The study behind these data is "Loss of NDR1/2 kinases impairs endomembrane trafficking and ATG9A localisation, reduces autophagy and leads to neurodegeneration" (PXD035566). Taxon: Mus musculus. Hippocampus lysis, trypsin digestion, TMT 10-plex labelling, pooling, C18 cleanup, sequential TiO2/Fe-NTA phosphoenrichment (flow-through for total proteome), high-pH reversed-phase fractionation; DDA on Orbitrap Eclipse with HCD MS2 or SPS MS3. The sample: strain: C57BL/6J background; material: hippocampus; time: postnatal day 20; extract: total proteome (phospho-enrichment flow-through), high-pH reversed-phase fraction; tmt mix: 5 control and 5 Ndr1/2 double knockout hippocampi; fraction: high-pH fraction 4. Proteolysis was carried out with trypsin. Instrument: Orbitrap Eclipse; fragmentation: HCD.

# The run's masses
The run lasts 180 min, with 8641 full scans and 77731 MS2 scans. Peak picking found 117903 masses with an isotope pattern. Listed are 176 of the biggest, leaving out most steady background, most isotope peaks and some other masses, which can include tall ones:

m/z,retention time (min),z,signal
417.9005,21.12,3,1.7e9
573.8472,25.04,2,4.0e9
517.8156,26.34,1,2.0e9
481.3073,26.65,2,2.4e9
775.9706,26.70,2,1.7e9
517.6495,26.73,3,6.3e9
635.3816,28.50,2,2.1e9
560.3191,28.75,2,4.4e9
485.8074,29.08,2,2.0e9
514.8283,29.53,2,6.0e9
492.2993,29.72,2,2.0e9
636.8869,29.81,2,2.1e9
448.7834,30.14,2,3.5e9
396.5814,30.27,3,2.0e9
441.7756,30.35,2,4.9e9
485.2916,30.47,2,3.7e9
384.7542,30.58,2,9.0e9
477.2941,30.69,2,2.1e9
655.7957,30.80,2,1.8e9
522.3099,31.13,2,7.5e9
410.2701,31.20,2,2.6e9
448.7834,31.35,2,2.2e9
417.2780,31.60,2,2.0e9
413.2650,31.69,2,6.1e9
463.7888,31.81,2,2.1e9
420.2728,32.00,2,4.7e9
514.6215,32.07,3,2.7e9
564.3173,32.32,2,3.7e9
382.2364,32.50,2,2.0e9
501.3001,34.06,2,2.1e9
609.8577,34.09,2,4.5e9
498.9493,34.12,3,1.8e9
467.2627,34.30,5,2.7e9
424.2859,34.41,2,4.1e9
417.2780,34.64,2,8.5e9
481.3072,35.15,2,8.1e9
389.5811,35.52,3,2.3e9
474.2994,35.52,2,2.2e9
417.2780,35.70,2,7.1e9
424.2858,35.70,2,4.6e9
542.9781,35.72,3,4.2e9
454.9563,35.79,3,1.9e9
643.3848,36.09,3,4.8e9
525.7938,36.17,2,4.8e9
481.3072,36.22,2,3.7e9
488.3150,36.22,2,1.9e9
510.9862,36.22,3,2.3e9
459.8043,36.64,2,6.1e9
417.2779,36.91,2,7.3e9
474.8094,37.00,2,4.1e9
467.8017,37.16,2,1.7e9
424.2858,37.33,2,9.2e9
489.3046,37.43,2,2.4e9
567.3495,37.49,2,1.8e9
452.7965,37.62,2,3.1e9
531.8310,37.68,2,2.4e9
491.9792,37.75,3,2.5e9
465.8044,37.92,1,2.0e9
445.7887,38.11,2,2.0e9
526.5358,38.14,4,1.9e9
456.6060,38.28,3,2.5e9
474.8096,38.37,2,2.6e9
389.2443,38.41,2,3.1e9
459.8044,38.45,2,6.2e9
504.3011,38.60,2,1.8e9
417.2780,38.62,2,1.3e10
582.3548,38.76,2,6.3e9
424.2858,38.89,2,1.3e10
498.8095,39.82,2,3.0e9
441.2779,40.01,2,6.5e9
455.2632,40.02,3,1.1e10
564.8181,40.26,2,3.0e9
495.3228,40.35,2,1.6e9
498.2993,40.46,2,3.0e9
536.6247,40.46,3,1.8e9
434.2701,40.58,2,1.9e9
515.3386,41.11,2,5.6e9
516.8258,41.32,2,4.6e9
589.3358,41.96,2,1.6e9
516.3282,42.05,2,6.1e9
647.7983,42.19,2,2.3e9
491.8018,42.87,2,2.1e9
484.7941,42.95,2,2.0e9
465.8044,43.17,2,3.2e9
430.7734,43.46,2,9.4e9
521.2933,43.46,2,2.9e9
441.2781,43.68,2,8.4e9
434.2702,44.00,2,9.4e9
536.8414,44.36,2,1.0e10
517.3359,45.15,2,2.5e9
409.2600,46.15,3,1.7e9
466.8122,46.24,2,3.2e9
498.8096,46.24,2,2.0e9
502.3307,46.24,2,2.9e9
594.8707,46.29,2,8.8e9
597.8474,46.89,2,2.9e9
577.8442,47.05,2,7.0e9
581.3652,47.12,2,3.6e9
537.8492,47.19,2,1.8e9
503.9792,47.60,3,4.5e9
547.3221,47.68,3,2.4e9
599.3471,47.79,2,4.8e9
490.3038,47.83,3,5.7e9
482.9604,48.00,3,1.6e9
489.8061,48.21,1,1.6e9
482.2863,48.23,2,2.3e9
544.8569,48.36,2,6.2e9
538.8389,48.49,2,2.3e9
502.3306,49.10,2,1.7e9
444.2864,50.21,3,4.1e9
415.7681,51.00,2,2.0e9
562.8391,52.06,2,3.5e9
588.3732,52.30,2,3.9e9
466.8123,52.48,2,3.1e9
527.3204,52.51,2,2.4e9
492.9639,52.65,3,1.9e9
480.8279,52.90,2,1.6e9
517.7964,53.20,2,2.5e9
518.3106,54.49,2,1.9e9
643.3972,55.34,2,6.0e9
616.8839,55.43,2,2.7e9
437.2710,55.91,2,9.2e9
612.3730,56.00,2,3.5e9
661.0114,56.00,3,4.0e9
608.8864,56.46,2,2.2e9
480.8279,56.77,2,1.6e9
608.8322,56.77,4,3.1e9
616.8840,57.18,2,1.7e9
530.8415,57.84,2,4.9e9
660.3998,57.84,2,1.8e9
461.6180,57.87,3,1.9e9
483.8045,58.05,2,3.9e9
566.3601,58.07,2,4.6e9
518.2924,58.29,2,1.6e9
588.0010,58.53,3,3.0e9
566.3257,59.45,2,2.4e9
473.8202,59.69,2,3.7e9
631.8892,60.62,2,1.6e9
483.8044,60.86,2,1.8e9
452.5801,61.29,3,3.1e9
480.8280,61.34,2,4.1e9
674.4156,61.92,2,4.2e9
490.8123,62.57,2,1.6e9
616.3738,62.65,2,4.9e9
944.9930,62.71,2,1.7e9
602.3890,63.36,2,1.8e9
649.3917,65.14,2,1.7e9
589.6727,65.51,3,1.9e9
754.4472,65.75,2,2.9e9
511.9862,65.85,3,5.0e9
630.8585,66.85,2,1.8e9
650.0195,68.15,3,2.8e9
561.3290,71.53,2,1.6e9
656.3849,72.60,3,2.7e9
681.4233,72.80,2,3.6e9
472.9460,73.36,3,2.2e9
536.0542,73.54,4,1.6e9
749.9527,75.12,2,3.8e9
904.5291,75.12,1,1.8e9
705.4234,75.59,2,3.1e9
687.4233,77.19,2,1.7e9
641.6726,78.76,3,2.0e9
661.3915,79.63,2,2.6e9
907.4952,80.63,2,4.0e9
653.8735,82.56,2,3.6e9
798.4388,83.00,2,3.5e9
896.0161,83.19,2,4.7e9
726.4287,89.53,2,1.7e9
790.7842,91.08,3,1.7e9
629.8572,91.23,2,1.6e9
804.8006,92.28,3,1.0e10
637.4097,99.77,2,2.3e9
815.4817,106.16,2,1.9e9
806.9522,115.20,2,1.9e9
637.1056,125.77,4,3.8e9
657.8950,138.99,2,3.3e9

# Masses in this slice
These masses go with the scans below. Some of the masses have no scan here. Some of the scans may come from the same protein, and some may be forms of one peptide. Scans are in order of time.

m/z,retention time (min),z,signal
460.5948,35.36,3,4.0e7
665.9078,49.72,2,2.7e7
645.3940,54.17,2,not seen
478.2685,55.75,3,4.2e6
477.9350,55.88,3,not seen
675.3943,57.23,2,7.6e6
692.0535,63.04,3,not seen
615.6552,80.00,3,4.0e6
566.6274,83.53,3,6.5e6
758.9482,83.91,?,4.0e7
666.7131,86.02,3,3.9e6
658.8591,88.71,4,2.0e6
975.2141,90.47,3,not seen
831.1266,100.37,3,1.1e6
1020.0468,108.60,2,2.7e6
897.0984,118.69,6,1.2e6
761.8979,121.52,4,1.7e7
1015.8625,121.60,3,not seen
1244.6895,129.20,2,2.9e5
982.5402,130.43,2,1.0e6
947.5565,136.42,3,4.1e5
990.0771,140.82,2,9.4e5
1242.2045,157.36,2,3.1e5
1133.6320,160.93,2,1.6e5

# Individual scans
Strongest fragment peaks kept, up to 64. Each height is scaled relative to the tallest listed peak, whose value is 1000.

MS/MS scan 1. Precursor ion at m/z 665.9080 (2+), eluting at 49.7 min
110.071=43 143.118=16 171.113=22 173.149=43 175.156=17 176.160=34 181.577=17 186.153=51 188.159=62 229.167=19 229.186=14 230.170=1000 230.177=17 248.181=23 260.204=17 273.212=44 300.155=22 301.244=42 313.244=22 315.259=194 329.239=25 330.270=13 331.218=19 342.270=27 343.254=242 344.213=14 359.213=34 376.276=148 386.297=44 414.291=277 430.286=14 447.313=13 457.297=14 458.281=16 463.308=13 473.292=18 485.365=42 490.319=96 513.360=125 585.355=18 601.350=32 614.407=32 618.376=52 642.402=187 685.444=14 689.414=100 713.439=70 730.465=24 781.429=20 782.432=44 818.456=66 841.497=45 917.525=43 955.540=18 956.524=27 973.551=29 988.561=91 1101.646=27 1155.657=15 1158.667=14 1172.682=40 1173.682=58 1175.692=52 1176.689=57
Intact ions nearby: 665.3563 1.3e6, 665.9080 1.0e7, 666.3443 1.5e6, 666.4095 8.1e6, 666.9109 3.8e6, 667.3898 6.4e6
What it could be:
#1 (+229.16)-IAVEAQNK(+229.16) | fairly high, 95%
Ions assigned: 376.276 [y1]; 490.319 [y2]; 618.376 [y3]; 689.414 [y4]; 818.456 [y5]; 917.525 [y6]; 988.561 [y7]; 343.254 [b1]; 414.291 [b2]; 513.360 [b3]; 642.402 [b4]; 713.439 [b5]; 841.497 [b6]; 955.540 [b7]; 473.292 [y2-NH3]; 601.350 [y3-NH3]; 315.259 [a1]; 386.297 [a2]; 485.365 [a3]; 614.407 [a4]; 685.444 [a5]; 143.118 [AV-CO internal]; 171.113 [AV internal]; 300.155 [AVE internal]; 230.170 [intact tag]

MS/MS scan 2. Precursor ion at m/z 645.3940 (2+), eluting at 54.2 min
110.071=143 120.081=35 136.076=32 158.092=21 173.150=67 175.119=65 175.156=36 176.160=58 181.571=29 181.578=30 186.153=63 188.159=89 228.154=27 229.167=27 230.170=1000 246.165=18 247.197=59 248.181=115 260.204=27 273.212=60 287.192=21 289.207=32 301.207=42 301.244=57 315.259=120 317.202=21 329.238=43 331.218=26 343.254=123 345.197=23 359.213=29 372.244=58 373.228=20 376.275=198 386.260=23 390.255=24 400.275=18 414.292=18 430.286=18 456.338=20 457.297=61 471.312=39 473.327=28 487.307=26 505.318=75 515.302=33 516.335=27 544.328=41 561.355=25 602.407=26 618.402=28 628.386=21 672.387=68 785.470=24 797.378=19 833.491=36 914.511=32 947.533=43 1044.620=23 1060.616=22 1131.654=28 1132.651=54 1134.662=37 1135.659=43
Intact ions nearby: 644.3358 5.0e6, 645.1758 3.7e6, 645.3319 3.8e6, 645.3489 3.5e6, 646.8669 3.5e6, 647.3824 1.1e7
What it could be:
#1 (+229.16)-LNSQIEK(+229.16) | high, 99%
Ions assigned: 376.275 [y1]; 505.318 [y2]; 618.402 [y3]; 833.491 [y5]; 947.533 [y6]; 343.254 [b1]; 457.297 [b2]; 544.328 [b3]; 672.387 [b4]; 785.470 [b5]; 914.511 [b6]; 487.307 [y2-H2O]; 315.259 [a1]; 516.335 [a3]; 230.170 [intact tag]

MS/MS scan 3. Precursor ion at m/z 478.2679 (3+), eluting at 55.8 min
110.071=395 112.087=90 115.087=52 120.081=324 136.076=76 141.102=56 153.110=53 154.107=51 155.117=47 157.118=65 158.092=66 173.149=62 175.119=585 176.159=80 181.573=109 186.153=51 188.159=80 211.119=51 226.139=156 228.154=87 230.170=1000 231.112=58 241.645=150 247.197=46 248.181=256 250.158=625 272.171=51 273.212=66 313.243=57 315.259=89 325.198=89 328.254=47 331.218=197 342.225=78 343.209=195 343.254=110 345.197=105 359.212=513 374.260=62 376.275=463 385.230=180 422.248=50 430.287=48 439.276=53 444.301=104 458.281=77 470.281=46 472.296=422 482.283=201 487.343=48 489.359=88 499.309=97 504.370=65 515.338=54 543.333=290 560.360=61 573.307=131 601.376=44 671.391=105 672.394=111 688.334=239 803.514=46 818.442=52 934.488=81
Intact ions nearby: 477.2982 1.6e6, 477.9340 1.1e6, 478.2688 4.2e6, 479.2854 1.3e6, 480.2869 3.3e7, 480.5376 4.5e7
What it could be:
#1 (+229.16)-ELAQFDPARR isolated at M+1 | high, 99%
Ions assigned: 175.119 [y1]; 331.218 [y2]; 499.309 [y4]; 250.158 [y4++]; 359.212 [b1]; 472.296 [b2]; 543.333 [b3]; 671.391 [b4]; 158.092 [y1-NH3]; 385.230 [y3-NH3]; 482.283 [y4-NH3]; 241.645 [y4-NH3++]; 444.301 [a2]; 515.338 [a3]; 325.198 [PAR internal]; 112.087 [immonium R-NH3]; 120.081 [immonium F]; 230.170 [intact tag]; 672.394 [b4 iso1]

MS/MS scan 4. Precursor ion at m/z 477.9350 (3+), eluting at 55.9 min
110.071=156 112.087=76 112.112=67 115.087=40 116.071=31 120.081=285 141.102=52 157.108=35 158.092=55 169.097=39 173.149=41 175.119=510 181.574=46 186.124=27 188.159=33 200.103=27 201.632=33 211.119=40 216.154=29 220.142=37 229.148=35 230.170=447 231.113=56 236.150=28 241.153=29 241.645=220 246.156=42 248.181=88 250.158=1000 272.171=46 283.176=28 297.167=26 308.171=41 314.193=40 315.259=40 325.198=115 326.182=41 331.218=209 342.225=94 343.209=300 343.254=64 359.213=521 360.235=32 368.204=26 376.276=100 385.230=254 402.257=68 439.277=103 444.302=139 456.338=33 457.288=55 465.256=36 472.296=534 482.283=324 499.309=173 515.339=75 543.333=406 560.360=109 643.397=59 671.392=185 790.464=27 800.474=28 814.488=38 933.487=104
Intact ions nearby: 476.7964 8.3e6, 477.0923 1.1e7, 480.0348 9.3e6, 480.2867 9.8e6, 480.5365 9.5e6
What it could be:
#1 (+229.16)-ELAQFDPARR | high, 99%
Ions assigned: 175.119 [y1]; 331.218 [y2]; 402.257 [y3]; 201.632 [y3++]; 499.309 [y4]; 250.158 [y4++]; 359.213 [b1]; 472.296 [b2]; 543.333 [b3]; 671.392 [b4]; 933.487 [b6]; 157.108 [y1-H2O]; 158.092 [y1-NH3]; 314.193 [y2-NH3]; 385.230 [y3-NH3]; 482.283 [y4-NH3]; 241.645 [y4-NH3++]; 444.302 [a2]; 515.339 [a3]; 643.397 [a4]; 141.102 [PA-CO internal]; 169.097 [PA internal]; 200.103 [AQ internal]; 325.198 [PAR internal]; 112.087 [immonium R-NH3]; 120.081 [immonium F]; 230.170 [intact tag]

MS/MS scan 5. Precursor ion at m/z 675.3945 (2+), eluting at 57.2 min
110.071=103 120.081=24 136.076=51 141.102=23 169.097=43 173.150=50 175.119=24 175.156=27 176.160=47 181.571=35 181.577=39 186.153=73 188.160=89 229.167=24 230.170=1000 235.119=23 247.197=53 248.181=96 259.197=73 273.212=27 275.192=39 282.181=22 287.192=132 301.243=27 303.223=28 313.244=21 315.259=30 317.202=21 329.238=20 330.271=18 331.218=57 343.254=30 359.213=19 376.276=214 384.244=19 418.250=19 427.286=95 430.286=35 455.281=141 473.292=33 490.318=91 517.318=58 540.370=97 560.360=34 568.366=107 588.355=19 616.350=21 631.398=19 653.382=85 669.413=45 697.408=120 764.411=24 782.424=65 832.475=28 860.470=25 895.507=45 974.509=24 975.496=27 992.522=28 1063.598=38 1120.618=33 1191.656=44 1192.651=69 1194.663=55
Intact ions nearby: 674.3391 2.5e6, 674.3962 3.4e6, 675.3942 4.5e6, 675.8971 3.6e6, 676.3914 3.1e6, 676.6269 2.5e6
What it could be:
#1 (+229.16)-GPALEYNK(+229.16) | high, 99%
Ions assigned: 376.276 [y1]; 490.318 [y2]; 653.382 [y3]; 782.424 [y4]; 895.507 [y5]; 1063.598 [y7]; 287.192 [b1]; 384.244 [b2]; 455.281 [b3]; 568.366 [b4]; 697.408 [b5]; 860.470 [b6]; 974.509 [b7]; 473.292 [y2-NH3]; 764.411 [y4-H2O]; 259.197 [a1]; 427.286 [a3]; 540.370 [a4]; 669.413 [a5]; 832.475 [a6]; 282.181 [PAL internal]; 136.076 [immonium Y]; 230.170 [intact tag]

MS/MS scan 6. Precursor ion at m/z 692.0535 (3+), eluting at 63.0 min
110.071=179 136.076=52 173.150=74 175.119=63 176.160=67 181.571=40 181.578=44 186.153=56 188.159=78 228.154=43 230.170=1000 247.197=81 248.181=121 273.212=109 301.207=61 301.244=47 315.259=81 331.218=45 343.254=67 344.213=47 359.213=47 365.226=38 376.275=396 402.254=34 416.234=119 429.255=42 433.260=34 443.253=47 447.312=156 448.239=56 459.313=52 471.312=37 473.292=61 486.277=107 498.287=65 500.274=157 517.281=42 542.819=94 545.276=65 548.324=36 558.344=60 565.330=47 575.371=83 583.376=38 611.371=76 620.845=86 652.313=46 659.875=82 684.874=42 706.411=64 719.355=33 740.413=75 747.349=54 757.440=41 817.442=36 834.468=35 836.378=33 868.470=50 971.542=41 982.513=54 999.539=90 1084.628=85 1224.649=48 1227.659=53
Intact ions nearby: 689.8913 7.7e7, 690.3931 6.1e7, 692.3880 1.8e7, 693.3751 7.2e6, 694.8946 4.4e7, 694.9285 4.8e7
What it could be:
#1 (+229.16)-ERLEQNLQQMQAK(+229.16) | high, 99%
Ions assigned: 376.275 [y1]; 447.312 [y2]; 575.371 [y3]; 706.411 [y4]; 834.468 [y5]; 359.213 [b1]; 757.440 [b4]; 443.253 [b5++]; 999.539 [b6]; 500.274 [b6++]; 620.845 [b8++]; 684.874 [b9++]; 558.344 [y3-NH3]; 817.442 [y5-NH3]; 498.287 [b2-NH3]; 611.371 [b3-NH3]; 740.413 [b4-NH3]; 868.470 [b5-NH3]; 982.513 [b6-NH3]; 331.218 [a1]; 971.542 [a6]; 230.170 [intact tag]

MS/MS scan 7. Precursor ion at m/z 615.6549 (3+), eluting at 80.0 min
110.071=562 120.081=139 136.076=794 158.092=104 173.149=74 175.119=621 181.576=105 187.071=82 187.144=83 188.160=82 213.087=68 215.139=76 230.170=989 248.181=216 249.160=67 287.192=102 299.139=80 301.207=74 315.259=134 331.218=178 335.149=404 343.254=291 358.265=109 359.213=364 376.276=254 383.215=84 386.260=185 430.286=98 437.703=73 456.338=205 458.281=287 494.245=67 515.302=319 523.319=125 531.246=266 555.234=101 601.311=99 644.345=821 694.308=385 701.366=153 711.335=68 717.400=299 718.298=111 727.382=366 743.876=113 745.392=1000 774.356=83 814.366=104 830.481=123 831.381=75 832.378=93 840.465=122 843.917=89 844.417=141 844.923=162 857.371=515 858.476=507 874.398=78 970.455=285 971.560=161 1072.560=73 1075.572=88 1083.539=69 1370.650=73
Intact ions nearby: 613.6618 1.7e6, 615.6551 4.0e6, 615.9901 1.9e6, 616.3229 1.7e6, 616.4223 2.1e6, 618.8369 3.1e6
What it could be:
#1 (+229.16)-EVGETLLYYGC(+57.02)RR | high, 99%
Ions assigned: 175.119 [y1]; 331.218 [y2]; 711.335 [y5]; 874.398 [y6]; 437.703 [y6++]; 494.245 [y7++]; 601.311 [y9++]; 743.876 [y12++]; 359.213 [b1]; 458.281 [b2]; 515.302 [b3]; 644.345 [b4]; 745.392 [b5]; 858.476 [b6]; 971.560 [b7]; 158.092 [y1-NH3]; 531.246 [y4-NH3]; 694.308 [y5-NH3]; 857.371 [y6-NH3]; 970.455 [y7-NH3]; 1083.539 [y8-NH3]; 1370.650 [y11-NH3]; 727.382 [b5-H2O]; 840.465 [b6-H2O]; 430.286 [a2]; 717.400 [a5]; 830.481 [a6]; 187.071 [GE internal]; 187.144 [TL-CO internal]; 215.139 [TL internal]; 136.076 [immonium Y]; 230.170 [intact tag]

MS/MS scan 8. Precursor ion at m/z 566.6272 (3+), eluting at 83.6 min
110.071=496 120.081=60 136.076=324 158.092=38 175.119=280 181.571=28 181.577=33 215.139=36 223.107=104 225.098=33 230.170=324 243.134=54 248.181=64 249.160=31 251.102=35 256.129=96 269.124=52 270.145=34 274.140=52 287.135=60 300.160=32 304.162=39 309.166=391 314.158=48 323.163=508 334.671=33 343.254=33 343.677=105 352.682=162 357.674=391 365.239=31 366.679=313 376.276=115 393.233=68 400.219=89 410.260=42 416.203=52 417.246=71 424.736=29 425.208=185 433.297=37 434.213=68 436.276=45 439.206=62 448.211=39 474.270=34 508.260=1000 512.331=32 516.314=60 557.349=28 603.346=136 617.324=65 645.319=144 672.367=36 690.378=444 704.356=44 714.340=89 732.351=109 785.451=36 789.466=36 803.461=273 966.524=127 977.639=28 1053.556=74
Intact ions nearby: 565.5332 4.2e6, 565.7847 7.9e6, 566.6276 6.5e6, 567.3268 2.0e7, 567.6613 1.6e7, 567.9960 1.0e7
What it could be:
#1 (+229.16)-YDHSYLSSVLER | high, 99%
Ions assigned: 175.119 [y1]; 304.162 [y2]; 417.246 [y3]; 516.314 [y4]; 603.346 [y5]; 690.378 [y6]; 803.461 [y7]; 966.524 [y8]; 1053.556 [y9]; 393.233 [b1]; 508.260 [b2]; 645.319 [b3]; 323.163 [b3++]; 732.351 [b4]; 366.679 [b4++]; 448.211 [b5++]; 158.092 [y1-NH3]; 287.135 [y2-NH3]; 400.219 [y3-NH3]; 672.367 [y6-H2O]; 785.451 [y7-H2O]; 314.158 [b3-H2O++]; 714.340 [b4-H2O]; 357.674 [b4-H2O++]; 439.206 [b5-H2O++]; 365.239 [a1]; 617.324 [a3]; 704.356 [a4]; 215.139 [LE-CO internal]; 223.107 [SY-CO internal]; 225.098 [HS internal]; 243.134 [LE internal]; 251.102 [SY internal]; 256.129 [SSV-H2O internal]; 274.140 [SSV internal]; 110.071 [immonium H]; 136.076 [immonium Y]; 230.170 [intact tag]

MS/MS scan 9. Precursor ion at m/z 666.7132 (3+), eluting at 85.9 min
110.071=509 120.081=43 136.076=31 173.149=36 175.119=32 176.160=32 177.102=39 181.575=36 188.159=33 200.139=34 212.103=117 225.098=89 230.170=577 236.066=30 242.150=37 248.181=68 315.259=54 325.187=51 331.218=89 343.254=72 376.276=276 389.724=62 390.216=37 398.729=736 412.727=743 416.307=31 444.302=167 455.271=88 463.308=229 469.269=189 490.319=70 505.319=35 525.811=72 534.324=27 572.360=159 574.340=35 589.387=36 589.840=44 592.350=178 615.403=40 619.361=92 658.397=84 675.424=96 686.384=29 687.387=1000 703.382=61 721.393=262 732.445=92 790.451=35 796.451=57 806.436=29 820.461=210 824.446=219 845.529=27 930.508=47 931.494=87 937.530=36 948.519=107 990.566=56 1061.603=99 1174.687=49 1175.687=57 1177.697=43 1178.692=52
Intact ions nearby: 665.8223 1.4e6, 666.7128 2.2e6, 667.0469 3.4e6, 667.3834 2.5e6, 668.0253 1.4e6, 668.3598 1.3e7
What it could be:
#1 (+229.16)-TIQDHLLQVEESK(+229.16) | high, 99%
Ions assigned: 376.276 [y1]; 463.308 [y2]; 592.350 [y3]; 721.393 [y4]; 820.461 [y5]; 948.519 [y6]; 1061.603 [y7]; 1174.687 [y8]; 331.218 [b1]; 444.302 [b2]; 572.360 [b3]; 687.387 [b4]; 824.446 [b5]; 412.727 [b5++]; 937.530 [b6]; 469.269 [b6++]; 525.811 [b7++]; 589.840 [b8++]; 574.340 [y3-H2O]; 703.382 [y4-H2O]; 930.508 [y6-H2O]; 931.494 [y6-NH3]; 806.436 [b5-H2O]; 416.307 [a2]; 796.451 [a5]; 242.150 [IQ internal]; 110.071 [immonium H]; 230.170 [intact tag]; 1175.687 [y8 iso1]
Probably mixed in: (+229.16)-LTVDGLEK(+229.16) [z=2] - 505.319 [y2]; 658.397 [b4]; 675.424 [y4]; 790.451 [y5]; 990.566 [y7]

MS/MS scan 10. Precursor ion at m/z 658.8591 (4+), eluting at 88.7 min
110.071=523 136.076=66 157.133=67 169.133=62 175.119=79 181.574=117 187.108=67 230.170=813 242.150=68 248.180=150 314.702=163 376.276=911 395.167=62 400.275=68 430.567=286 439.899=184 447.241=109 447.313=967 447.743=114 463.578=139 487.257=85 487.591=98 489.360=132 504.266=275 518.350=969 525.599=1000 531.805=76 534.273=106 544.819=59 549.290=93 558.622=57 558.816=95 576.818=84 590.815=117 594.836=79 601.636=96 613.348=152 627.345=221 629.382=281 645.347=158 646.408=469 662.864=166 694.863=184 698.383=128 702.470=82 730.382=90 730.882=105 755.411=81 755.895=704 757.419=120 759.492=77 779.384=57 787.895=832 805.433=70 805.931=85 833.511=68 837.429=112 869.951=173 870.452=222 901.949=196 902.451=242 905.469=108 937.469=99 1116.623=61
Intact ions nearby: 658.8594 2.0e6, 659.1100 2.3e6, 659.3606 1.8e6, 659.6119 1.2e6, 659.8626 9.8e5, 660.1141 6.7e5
What it could be:
#1 (+229.16)-YERELM(+15.99)LHAADVEALQAAK(+229.16) | high, 99%
Ions assigned: 376.276 [y1]; 447.313 [y2]; 518.350 [y3]; 646.408 [y4]; 759.492 [y5]; 534.273 [b6++]; 590.815 [b7++]; 439.899 [b8+++]; 694.863 [b9++]; 463.578 [b9+++]; 730.382 [b10++]; 487.257 [b10+++]; 787.895 [b11++]; 525.599 [b11+++]; 837.429 [b12++]; 558.622 [b12+++]; 901.949 [b13++]; 601.636 [b13+++]; 937.469 [b14++]; 629.382 [y4-NH3]; 504.266 [b2-H2O]; 1116.623 [b7-CH4SO]; 779.384 [b11-NH3++]; 242.150 [LQ internal]; 395.167 [HAAD internal]; 110.071 [immonium H]; 136.076 [immonium Y]; 230.170 [intact tag]; 487.591 [b10+++ iso1]; 730.882 [b10++ iso1]; 902.451 [b13++ iso1]

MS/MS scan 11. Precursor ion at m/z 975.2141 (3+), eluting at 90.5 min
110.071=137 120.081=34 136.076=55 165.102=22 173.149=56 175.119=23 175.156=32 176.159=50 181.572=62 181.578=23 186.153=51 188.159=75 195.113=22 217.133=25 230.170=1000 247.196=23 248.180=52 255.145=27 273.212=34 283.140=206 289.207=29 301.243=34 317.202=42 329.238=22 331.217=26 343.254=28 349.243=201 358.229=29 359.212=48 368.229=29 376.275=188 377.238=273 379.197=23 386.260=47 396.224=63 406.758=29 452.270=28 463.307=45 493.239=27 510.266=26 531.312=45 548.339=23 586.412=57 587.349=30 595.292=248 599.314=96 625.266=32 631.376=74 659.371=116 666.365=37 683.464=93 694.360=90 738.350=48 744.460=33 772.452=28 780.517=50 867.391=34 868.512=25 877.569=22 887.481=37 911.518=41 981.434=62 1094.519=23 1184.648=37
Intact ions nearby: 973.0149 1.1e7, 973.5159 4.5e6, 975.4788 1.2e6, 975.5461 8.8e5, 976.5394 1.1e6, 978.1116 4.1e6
What it could be:
#1 (+229.16)-EYTDENIQEGLAPK(+229.16)PPPPIK(+229.16) | high, 99%
Ions assigned: 376.275 [y1]; 586.412 [y3]; 683.464 [y4]; 780.517 [y5]; 877.569 [y6]; 359.212 [b1]; 738.350 [b4]; 867.391 [b5]; 981.434 [b6]; 1094.519 [b7]; 331.217 [a1]; 136.076 [immonium Y]; 230.170 [intact tag]

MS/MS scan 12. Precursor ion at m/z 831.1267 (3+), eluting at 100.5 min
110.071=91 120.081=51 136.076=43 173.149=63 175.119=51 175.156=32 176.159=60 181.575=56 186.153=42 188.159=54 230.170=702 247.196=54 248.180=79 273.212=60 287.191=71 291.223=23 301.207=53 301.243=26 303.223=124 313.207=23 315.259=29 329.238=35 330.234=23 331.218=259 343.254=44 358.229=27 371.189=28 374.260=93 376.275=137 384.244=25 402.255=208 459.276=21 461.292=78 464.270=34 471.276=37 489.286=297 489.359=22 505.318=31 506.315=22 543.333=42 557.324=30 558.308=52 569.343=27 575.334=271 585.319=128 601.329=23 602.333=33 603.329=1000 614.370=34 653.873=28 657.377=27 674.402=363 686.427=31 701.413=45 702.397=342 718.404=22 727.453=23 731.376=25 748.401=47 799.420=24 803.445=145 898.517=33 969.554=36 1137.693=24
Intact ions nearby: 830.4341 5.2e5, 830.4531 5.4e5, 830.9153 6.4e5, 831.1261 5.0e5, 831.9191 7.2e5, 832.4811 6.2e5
What it could be:
#1 (+229.16)-FK(+229.16)VESEQQYFEIEK(+229.16) | low, 45%
#2 none of these | low, 55%
Ions assigned: 376.275 [y1]; 505.318 [y2]; 653.873 [b7++]; 799.420 [b9++]; 120.081 [immonium F]; 136.076 [immonium Y]; 230.170 [intact tag]

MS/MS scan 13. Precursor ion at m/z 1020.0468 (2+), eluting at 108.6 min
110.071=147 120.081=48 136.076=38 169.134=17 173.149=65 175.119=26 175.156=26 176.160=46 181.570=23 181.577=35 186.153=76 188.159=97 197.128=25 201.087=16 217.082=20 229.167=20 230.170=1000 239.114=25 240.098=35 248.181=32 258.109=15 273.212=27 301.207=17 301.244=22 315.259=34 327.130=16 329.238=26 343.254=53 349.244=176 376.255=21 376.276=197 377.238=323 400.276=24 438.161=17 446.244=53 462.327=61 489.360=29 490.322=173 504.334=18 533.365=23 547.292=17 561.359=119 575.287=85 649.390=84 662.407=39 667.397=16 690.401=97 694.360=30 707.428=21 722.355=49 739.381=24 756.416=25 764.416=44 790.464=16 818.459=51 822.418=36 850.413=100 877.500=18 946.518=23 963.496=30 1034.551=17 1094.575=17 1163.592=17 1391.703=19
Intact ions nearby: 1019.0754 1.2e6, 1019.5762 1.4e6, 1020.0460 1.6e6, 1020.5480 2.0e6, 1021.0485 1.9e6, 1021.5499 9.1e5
What it could be:
#1 (+229.16)-FLAEQQSEIDC(+57.02)LK(+229.16) | high, 99%
Ions assigned: 376.276 [y1]; 489.360 [y2]; 649.390 [y3]; 764.416 [y4]; 877.500 [y5]; 547.292 [y7++]; 377.238 [b1]; 490.322 [b2]; 561.359 [b3]; 690.401 [b4]; 818.459 [b5]; 946.518 [b6]; 349.244 [a1]; 462.327 [a2]; 533.365 [a3]; 662.407 [a4]; 790.464 [a5]; 120.081 [immonium F]; 230.170 [intact tag]

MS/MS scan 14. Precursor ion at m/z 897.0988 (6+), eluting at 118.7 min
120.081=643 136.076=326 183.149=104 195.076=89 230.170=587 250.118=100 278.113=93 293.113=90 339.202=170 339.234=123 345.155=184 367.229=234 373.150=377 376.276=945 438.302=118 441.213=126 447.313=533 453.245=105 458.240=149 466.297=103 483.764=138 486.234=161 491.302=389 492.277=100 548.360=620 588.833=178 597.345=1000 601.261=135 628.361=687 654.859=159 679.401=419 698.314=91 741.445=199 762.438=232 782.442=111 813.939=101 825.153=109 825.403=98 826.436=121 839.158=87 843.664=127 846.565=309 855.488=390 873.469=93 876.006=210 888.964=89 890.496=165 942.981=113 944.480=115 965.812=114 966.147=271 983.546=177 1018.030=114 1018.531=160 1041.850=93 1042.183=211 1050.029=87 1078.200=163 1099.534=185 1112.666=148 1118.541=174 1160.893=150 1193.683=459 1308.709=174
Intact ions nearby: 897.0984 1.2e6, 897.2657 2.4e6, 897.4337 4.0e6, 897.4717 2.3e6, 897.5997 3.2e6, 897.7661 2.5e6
What it could be: unidentified

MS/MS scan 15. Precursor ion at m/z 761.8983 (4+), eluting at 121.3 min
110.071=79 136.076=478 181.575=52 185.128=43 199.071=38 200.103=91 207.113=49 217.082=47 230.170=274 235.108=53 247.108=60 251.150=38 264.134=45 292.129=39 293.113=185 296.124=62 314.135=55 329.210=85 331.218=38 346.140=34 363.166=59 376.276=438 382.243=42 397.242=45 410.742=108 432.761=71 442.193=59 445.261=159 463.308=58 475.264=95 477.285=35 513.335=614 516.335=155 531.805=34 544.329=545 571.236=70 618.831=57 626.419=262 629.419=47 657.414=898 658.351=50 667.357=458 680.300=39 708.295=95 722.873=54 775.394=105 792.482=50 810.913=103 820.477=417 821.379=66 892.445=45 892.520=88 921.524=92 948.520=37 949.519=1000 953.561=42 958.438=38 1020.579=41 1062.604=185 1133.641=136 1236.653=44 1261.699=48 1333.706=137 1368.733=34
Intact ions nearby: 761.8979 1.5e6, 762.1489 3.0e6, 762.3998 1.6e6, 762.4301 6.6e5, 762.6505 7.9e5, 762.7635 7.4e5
What it could be:
#1 (+229.16)-TNVLYELAQYASEPSEQEHLHK(+229.16) | high, 99%
Ions assigned: 376.276 [y1]; 513.335 [y2]; 626.419 [y3]; 382.243 [y4++]; 892.520 [y5]; 1020.579 [y6]; 1236.653 [y8]; 618.831 [y8++]; 1333.706 [y9]; 667.357 [y9++]; 775.394 [y11++]; 810.913 [y12++]; 892.445 [y13++]; 331.218 [b1]; 445.261 [b2]; 544.329 [b3]; 657.414 [b4]; 820.477 [b5]; 949.519 [b6]; 1062.604 [b7]; 1133.641 [b8]; 1261.699 [b9]; 658.351 [y9-H2O++]; 722.873 [y10-H2O++]; 516.335 [a3]; 629.419 [a4]; 792.482 [a5]; 921.524 [a6]; 185.128 [LA internal]; 199.071 [SE-H2O internal]; 200.103 [AQ internal]; 207.113 [YA-CO internal]; 217.082 [SE internal]; 235.108 [YA internal]; 251.150 [HL internal]; 264.134 [QY-CO internal]; 292.129 [QY internal]; 293.113 [YE internal]; 296.124 [SEP-H2O internal]; 314.135 [SEP internal]; 363.166 [AQY internal]; 442.193 [PSEQ internal]; 571.236 [PSEQE internal]; 708.295 [PSEQEH internal]; 110.071 [immonium H]; 136.076 [immonium Y]; 230.170 [intact tag]

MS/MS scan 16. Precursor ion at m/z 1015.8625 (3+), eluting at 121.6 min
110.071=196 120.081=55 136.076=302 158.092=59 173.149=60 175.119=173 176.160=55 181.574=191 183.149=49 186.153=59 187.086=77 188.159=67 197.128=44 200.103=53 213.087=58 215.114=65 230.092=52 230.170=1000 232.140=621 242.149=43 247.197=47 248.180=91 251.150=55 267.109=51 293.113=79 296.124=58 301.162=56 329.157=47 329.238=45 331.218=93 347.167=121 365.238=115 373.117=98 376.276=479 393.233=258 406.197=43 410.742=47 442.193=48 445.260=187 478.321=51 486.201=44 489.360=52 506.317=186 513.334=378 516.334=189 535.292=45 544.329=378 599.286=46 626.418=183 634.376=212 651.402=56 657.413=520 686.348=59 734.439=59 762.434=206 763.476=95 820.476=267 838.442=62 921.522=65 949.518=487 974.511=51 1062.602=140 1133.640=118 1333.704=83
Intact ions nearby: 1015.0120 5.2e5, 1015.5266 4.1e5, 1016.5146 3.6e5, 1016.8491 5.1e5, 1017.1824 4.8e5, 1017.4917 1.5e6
What it could be:
#1 (+229.16)-TNVLYELAQYASEPSEQEHLHK(+229.16) isolated at M+1 | high, 99%
Ions assigned: 376.276 [y1]; 513.334 [y2]; 626.418 [y3]; 763.476 [y4]; 1333.704 [y9]; 331.218 [b1]; 445.260 [b2]; 544.329 [b3]; 657.413 [b4]; 820.476 [b5]; 949.518 [b6]; 1062.602 [b7]; 1133.640 [b8]; 516.334 [a3]; 921.522 [a6]; 200.103 [AQ internal]; 251.150 [HL internal]; 267.109 [EH internal]; 293.113 [YE internal]; 406.197 [LYE internal]; 442.193 [PSEQ internal]; 110.071 [immonium H]; 136.076 [immonium Y]; 230.170 [intact tag]

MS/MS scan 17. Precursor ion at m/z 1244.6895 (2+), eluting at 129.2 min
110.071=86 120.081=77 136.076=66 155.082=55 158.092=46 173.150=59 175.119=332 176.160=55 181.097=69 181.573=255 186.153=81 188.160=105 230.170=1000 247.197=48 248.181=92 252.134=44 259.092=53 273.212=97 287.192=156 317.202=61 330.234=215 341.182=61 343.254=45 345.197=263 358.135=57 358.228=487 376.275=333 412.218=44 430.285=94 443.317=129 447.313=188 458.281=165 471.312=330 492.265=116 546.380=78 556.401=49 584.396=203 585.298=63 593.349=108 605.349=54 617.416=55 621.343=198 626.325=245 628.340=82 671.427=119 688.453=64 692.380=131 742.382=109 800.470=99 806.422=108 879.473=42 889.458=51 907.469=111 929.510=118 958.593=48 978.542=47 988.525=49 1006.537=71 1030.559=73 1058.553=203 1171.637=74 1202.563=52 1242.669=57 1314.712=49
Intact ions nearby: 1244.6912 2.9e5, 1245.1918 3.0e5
What it could be:
#1 (+229.16)-GAILSEEELAAMSPTAAAVAK(+229.16) | high, 99%
Ions assigned: 376.275 [y1]; 447.313 [y2]; 546.380 [y3]; 617.416 [y4]; 688.453 [y5]; 287.192 [b1]; 358.228 [b2]; 471.312 [b3]; 584.396 [b4]; 671.427 [b5]; 800.470 [b6]; 929.510 [b7]; 1058.553 [b8]; 1171.637 [b9]; 1242.669 [b10]; 430.285 [y2-NH3]; 330.234 [a2]; 443.317 [a3]; 556.401 [a4]; 1030.559 [a8]; 341.182 [PTAA internal]; 412.218 [PTAAA internal]; 230.170 [intact tag]

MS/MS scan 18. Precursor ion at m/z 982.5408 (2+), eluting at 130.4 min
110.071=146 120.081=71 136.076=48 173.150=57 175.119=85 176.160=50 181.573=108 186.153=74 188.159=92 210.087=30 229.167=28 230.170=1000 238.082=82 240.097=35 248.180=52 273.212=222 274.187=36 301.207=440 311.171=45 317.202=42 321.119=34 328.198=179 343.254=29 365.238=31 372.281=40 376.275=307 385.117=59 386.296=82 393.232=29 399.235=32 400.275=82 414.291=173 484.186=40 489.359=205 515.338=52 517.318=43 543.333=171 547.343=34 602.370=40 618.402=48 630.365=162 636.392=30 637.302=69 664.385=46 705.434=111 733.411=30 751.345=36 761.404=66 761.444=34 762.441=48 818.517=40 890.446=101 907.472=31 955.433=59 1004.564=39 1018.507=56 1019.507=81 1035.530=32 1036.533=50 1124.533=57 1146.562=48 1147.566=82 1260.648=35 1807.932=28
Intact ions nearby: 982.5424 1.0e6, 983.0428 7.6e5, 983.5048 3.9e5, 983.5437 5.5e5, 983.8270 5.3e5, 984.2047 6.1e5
What it could be:
#1 (+229.16)-AIESMEQQLSELK(+229.16) | high, 99%
Ions assigned: 376.275 [y1]; 489.359 [y2]; 618.402 [y3]; 705.434 [y4]; 818.517 [y5]; 301.207 [b1]; 414.291 [b2]; 543.333 [b3]; 630.365 [b4]; 761.404 [b5]; 890.446 [b6]; 1018.507 [b7]; 1146.562 [b8]; 273.212 [a1]; 386.296 [a2]; 515.338 [a3]; 602.370 [a4]; 733.411 [a5]; 230.170 [intact tag]

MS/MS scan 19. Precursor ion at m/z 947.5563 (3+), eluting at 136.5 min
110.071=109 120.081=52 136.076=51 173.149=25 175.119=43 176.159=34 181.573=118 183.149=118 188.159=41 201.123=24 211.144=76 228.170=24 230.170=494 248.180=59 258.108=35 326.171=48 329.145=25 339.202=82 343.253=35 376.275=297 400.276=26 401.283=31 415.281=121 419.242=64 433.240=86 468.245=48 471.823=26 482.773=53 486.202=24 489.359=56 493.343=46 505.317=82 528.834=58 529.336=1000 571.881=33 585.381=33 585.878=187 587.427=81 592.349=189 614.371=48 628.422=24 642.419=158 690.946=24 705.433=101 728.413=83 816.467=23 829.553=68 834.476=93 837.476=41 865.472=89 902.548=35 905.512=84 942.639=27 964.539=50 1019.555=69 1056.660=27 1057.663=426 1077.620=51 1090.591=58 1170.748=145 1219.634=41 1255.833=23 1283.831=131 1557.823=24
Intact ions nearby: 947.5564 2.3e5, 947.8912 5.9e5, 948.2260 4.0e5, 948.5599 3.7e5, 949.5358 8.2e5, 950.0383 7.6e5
What it could be:
#1 (+229.16)-K(+229.16)LELDILPLQEANAELSEK(+229.16) | high, 99%
Ions assigned: 376.275 [y1]; 505.317 [y2]; 592.349 [y3]; 705.433 [y4]; 834.476 [y5]; 905.512 [y6]; 1019.555 [y7]; 1090.591 [y8]; 1219.634 [y9]; 1557.823 [y12]; 587.427 [b1]; 829.553 [b3]; 415.281 [b3++]; 942.639 [b4]; 471.823 [b4++]; 1057.663 [b5]; 529.336 [b5++]; 1170.748 [b6]; 585.878 [b6++]; 1283.831 [b7]; 642.419 [b7++]; 690.946 [b8++]; 816.467 [y5-H2O]; 902.548 [b12-H2O++]; 1255.833 [a7]; 183.149 [LP-CO internal]; 201.123 [LS internal]; 211.144 [LP internal]; 258.108 [QE internal]; 329.145 [QEA internal]; 339.202 [PLQ internal]; 468.245 [PLQE internal]; 230.170 [intact tag]

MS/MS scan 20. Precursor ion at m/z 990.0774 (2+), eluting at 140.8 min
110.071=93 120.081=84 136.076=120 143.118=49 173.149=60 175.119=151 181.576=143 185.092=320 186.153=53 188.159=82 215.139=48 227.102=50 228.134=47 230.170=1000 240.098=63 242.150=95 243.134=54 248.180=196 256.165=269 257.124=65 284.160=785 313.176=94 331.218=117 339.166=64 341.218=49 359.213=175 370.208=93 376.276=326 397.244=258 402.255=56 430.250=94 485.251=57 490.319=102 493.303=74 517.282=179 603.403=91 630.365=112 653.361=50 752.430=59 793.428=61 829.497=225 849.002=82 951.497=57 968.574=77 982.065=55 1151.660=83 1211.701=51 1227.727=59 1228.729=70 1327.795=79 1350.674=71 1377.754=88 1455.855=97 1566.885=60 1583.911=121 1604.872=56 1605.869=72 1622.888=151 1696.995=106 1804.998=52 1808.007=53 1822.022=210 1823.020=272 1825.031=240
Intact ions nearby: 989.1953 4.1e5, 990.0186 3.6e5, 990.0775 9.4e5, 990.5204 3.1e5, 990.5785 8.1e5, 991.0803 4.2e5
What it could be:
#1 (+42.01)-AAVLQQVLERPELNK(+229.16) | high, 99%
Ions assigned: 376.276 [y1]; 490.319 [y2]; 603.403 [y3]; 829.497 [y5]; 1227.727 [y8]; 185.092 [b2]; 284.160 [b3]; 397.244 [b4]; 653.361 [b6]; 752.430 [b7]; 968.574 [y6-NH3]; 256.165 [a3]; 341.218 [VLQ internal]; 370.208 [LQQ internal]; 230.170 [intact tag]; 1228.729 [y8 iso1]
Probably mixed in: (+229.16)-EASIYTGITLSEYFR [z=2] - 175.119 [y1]; 430.250 [b2]; 485.251 [y3]; 517.282 [b3]; 630.365 [b4]; 793.428 [b5]; 951.497 [b7]

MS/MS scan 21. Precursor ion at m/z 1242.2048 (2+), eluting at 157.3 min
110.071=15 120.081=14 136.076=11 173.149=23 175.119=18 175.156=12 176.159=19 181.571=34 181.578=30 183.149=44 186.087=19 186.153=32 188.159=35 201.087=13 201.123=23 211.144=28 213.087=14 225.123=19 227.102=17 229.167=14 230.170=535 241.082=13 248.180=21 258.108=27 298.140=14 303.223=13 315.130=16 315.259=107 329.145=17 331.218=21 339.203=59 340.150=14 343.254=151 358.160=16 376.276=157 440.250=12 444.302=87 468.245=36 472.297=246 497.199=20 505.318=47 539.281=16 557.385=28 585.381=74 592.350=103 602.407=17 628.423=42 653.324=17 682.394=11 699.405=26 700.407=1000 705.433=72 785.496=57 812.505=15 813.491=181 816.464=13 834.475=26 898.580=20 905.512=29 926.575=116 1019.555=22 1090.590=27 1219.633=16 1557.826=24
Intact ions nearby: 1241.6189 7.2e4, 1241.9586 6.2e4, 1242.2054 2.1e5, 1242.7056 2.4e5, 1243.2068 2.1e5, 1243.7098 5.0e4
Against scan 19, this peptide measures about 357.25 Da lighter. The peaks in common include that scan's y3, y4, y5, y6, y7, y8, y9 and y12. Shifted by that mass: that scan's b3 to 472.297 (b2 here), b4 to 585.381 (b3 here), b5 to 700.407 (b4 here), b6 to 813.491 (b5 here), b7 to 926.575 (b6 here).
What it could be:
#1 (+229.16)-LELDILPLQEANAELSEK(+229.16) | high, 99%
Ions assigned: 376.276 [y1]; 505.318 [y2]; 592.350 [y3]; 705.433 [y4]; 834.475 [y5]; 905.512 [y6]; 1019.555 [y7]; 1090.590 [y8]; 1219.633 [y9]; 1557.826 [y12]; 343.254 [b1]; 472.297 [b2]; 585.381 [b3]; 700.407 [b4]; 813.491 [b5]; 926.575 [b6]; 816.464 [y5-H2O]; 682.394 [b4-H2O]; 315.259 [a1]; 444.302 [a2]; 557.385 [a3]; 785.496 [a5]; 898.580 [a6]; 183.149 [LP-CO internal]; 186.087 [AN internal]; 201.087 [EA internal]; 201.123 [LS internal]; 211.144 [LP internal]; 258.108 [QE internal]; 315.130 [EAN internal]; 329.145 [QEA internal]; 339.203 [PLQ internal]; 340.150 [ELD-H2O internal]; 358.160 [ELD internal]; 468.245 [PLQE internal]; 539.281 [PLQEA internal]; 653.324 [PLQEAN internal]; 230.170 [intact tag]

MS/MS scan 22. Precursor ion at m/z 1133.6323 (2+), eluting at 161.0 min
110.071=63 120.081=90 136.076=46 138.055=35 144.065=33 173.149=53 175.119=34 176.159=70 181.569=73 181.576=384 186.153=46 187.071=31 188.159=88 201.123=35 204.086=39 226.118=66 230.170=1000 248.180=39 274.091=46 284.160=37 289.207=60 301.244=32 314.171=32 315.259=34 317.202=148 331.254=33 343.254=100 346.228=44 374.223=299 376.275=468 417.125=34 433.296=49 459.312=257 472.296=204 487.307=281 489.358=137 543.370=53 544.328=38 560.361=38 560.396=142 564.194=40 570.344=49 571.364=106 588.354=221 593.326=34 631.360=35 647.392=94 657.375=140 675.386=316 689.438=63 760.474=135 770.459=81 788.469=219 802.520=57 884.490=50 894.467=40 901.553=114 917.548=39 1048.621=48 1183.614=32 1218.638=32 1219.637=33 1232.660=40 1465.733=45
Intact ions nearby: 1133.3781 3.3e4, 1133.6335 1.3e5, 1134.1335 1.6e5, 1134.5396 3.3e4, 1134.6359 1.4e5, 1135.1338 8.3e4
What it could be:
#1 (+229.16)-SGITSLLFGEDDLEALK(+229.16) | high, 99%
Ions assigned: 376.275 [y1]; 489.358 [y2]; 560.396 [y3]; 689.438 [y4]; 802.520 [y5]; 917.548 [y6]; 1218.638 [y9]; 317.202 [b1]; 374.223 [b2]; 487.307 [b3]; 588.354 [b4]; 675.386 [b5]; 788.469 [b6]; 901.553 [b7]; 1048.621 [b8]; 543.370 [y3-NH3]; 570.344 [b4-H2O]; 657.375 [b5-H2O]; 770.459 [b6-H2O]; 289.207 [a1]; 346.228 [a2]; 459.312 [a3]; 560.361 [a4]; 647.392 [a5]; 760.474 [a6]; 187.071 [GE internal]; 201.123 [SL internal]; 314.171 [LEA internal]; 417.125 [GEDD internal]; 120.081 [immonium F]; 230.170 [intact tag]; 1219.637 [y9 iso1]

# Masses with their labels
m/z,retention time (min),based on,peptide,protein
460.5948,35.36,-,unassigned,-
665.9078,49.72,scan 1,(+229.16)-IAVEAQNK(+229.16),Tpr
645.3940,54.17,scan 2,(+229.16)-LNSQIEK(+229.16),Tpr
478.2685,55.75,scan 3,(+229.16)-ELAQFDPARR isolated at M+1,Ildr2
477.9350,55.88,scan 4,(+229.16)-ELAQFDPARR,Ildr2
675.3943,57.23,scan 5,(+229.16)-GPALEYNK(+229.16),Ildr2
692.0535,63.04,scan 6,(+229.16)-ERLEQNLQQMQAK(+229.16),Tpr
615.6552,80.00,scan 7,(+229.16)-EVGETLLYYGC(+57.02)RR,Por
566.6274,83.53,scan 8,(+229.16)-YDHSYLSSVLER,Ildr2
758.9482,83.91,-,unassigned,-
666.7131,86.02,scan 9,(+229.16)-TIQDHLLQVEESK(+229.16),Tpr
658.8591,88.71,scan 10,(+229.16)-YERELM(+15.99)LHAADVEALQAAK(+229.16),Tpr
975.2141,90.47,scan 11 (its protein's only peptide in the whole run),(+229.16)-EYTDENIQEGLAPK(+229.16)PPPPIK(+229.16),Med7 (rests on one peptide)
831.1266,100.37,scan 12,(+229.16)-FK(+229.16)VESEQQYFEIEK(+229.16) (only a guess),"Tpr, if the peptide is right"
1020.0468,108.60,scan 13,(+229.16)-FLAEQQSEIDC(+57.02)LK(+229.16),Tpr
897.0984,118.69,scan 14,unassigned,-
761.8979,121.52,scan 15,(+229.16)-TNVLYELAQYASEPSEQEHLHK(+229.16),Por
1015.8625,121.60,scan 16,(+229.16)-TNVLYELAQYASEPSEQEHLHK(+229.16) isolated at M+1,Por
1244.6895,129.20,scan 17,(+229.16)-GAILSEEELAAMSPTAAAVAK(+229.16),Tpr
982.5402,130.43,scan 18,(+229.16)-AIESMEQQLSELK(+229.16),Tpr
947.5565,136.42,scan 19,(+229.16)-K(+229.16)LELDILPLQEANAELSEK(+229.16),Tpr
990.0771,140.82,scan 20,(+42.01)-AAVLQQVLERPELNK(+229.16),Tpr
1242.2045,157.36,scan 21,(+229.16)-LELDILPLQEANAELSEK(+229.16),Tpr
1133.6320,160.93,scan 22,(+229.16)-SGITSLLFGEDDLEALK(+229.16),Sgsm3

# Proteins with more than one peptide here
- Scans 1, 2, 6, 9, 10, 13, 17, 18, 19, 20 and 21: 11 peptides of Nucleoprotein TPR (Tpr, F6ZDS4). These scans cover residues 76-90, 102-114, 397-409, 441-461, 911-917, 1099-1111, 1148-1174, 1358-1370 and 1373-1391 of its 2431 residues. Scan 12 may belong here too.
- Scans 3, 4, 5 and 8: 3 peptides of Immunoglobulin-like domain-containing receptor 2 (Ildr2, B5TVM2). These scans cover residues 333-342, 402-409 and 539-550 of its 661 residues.
- Scans 7, 15 and 16: 2 peptides of NADPH--cytochrome P450 reductase (Por, P37040). These scans cover residues 383-404 and 556-568 of its 678 residues.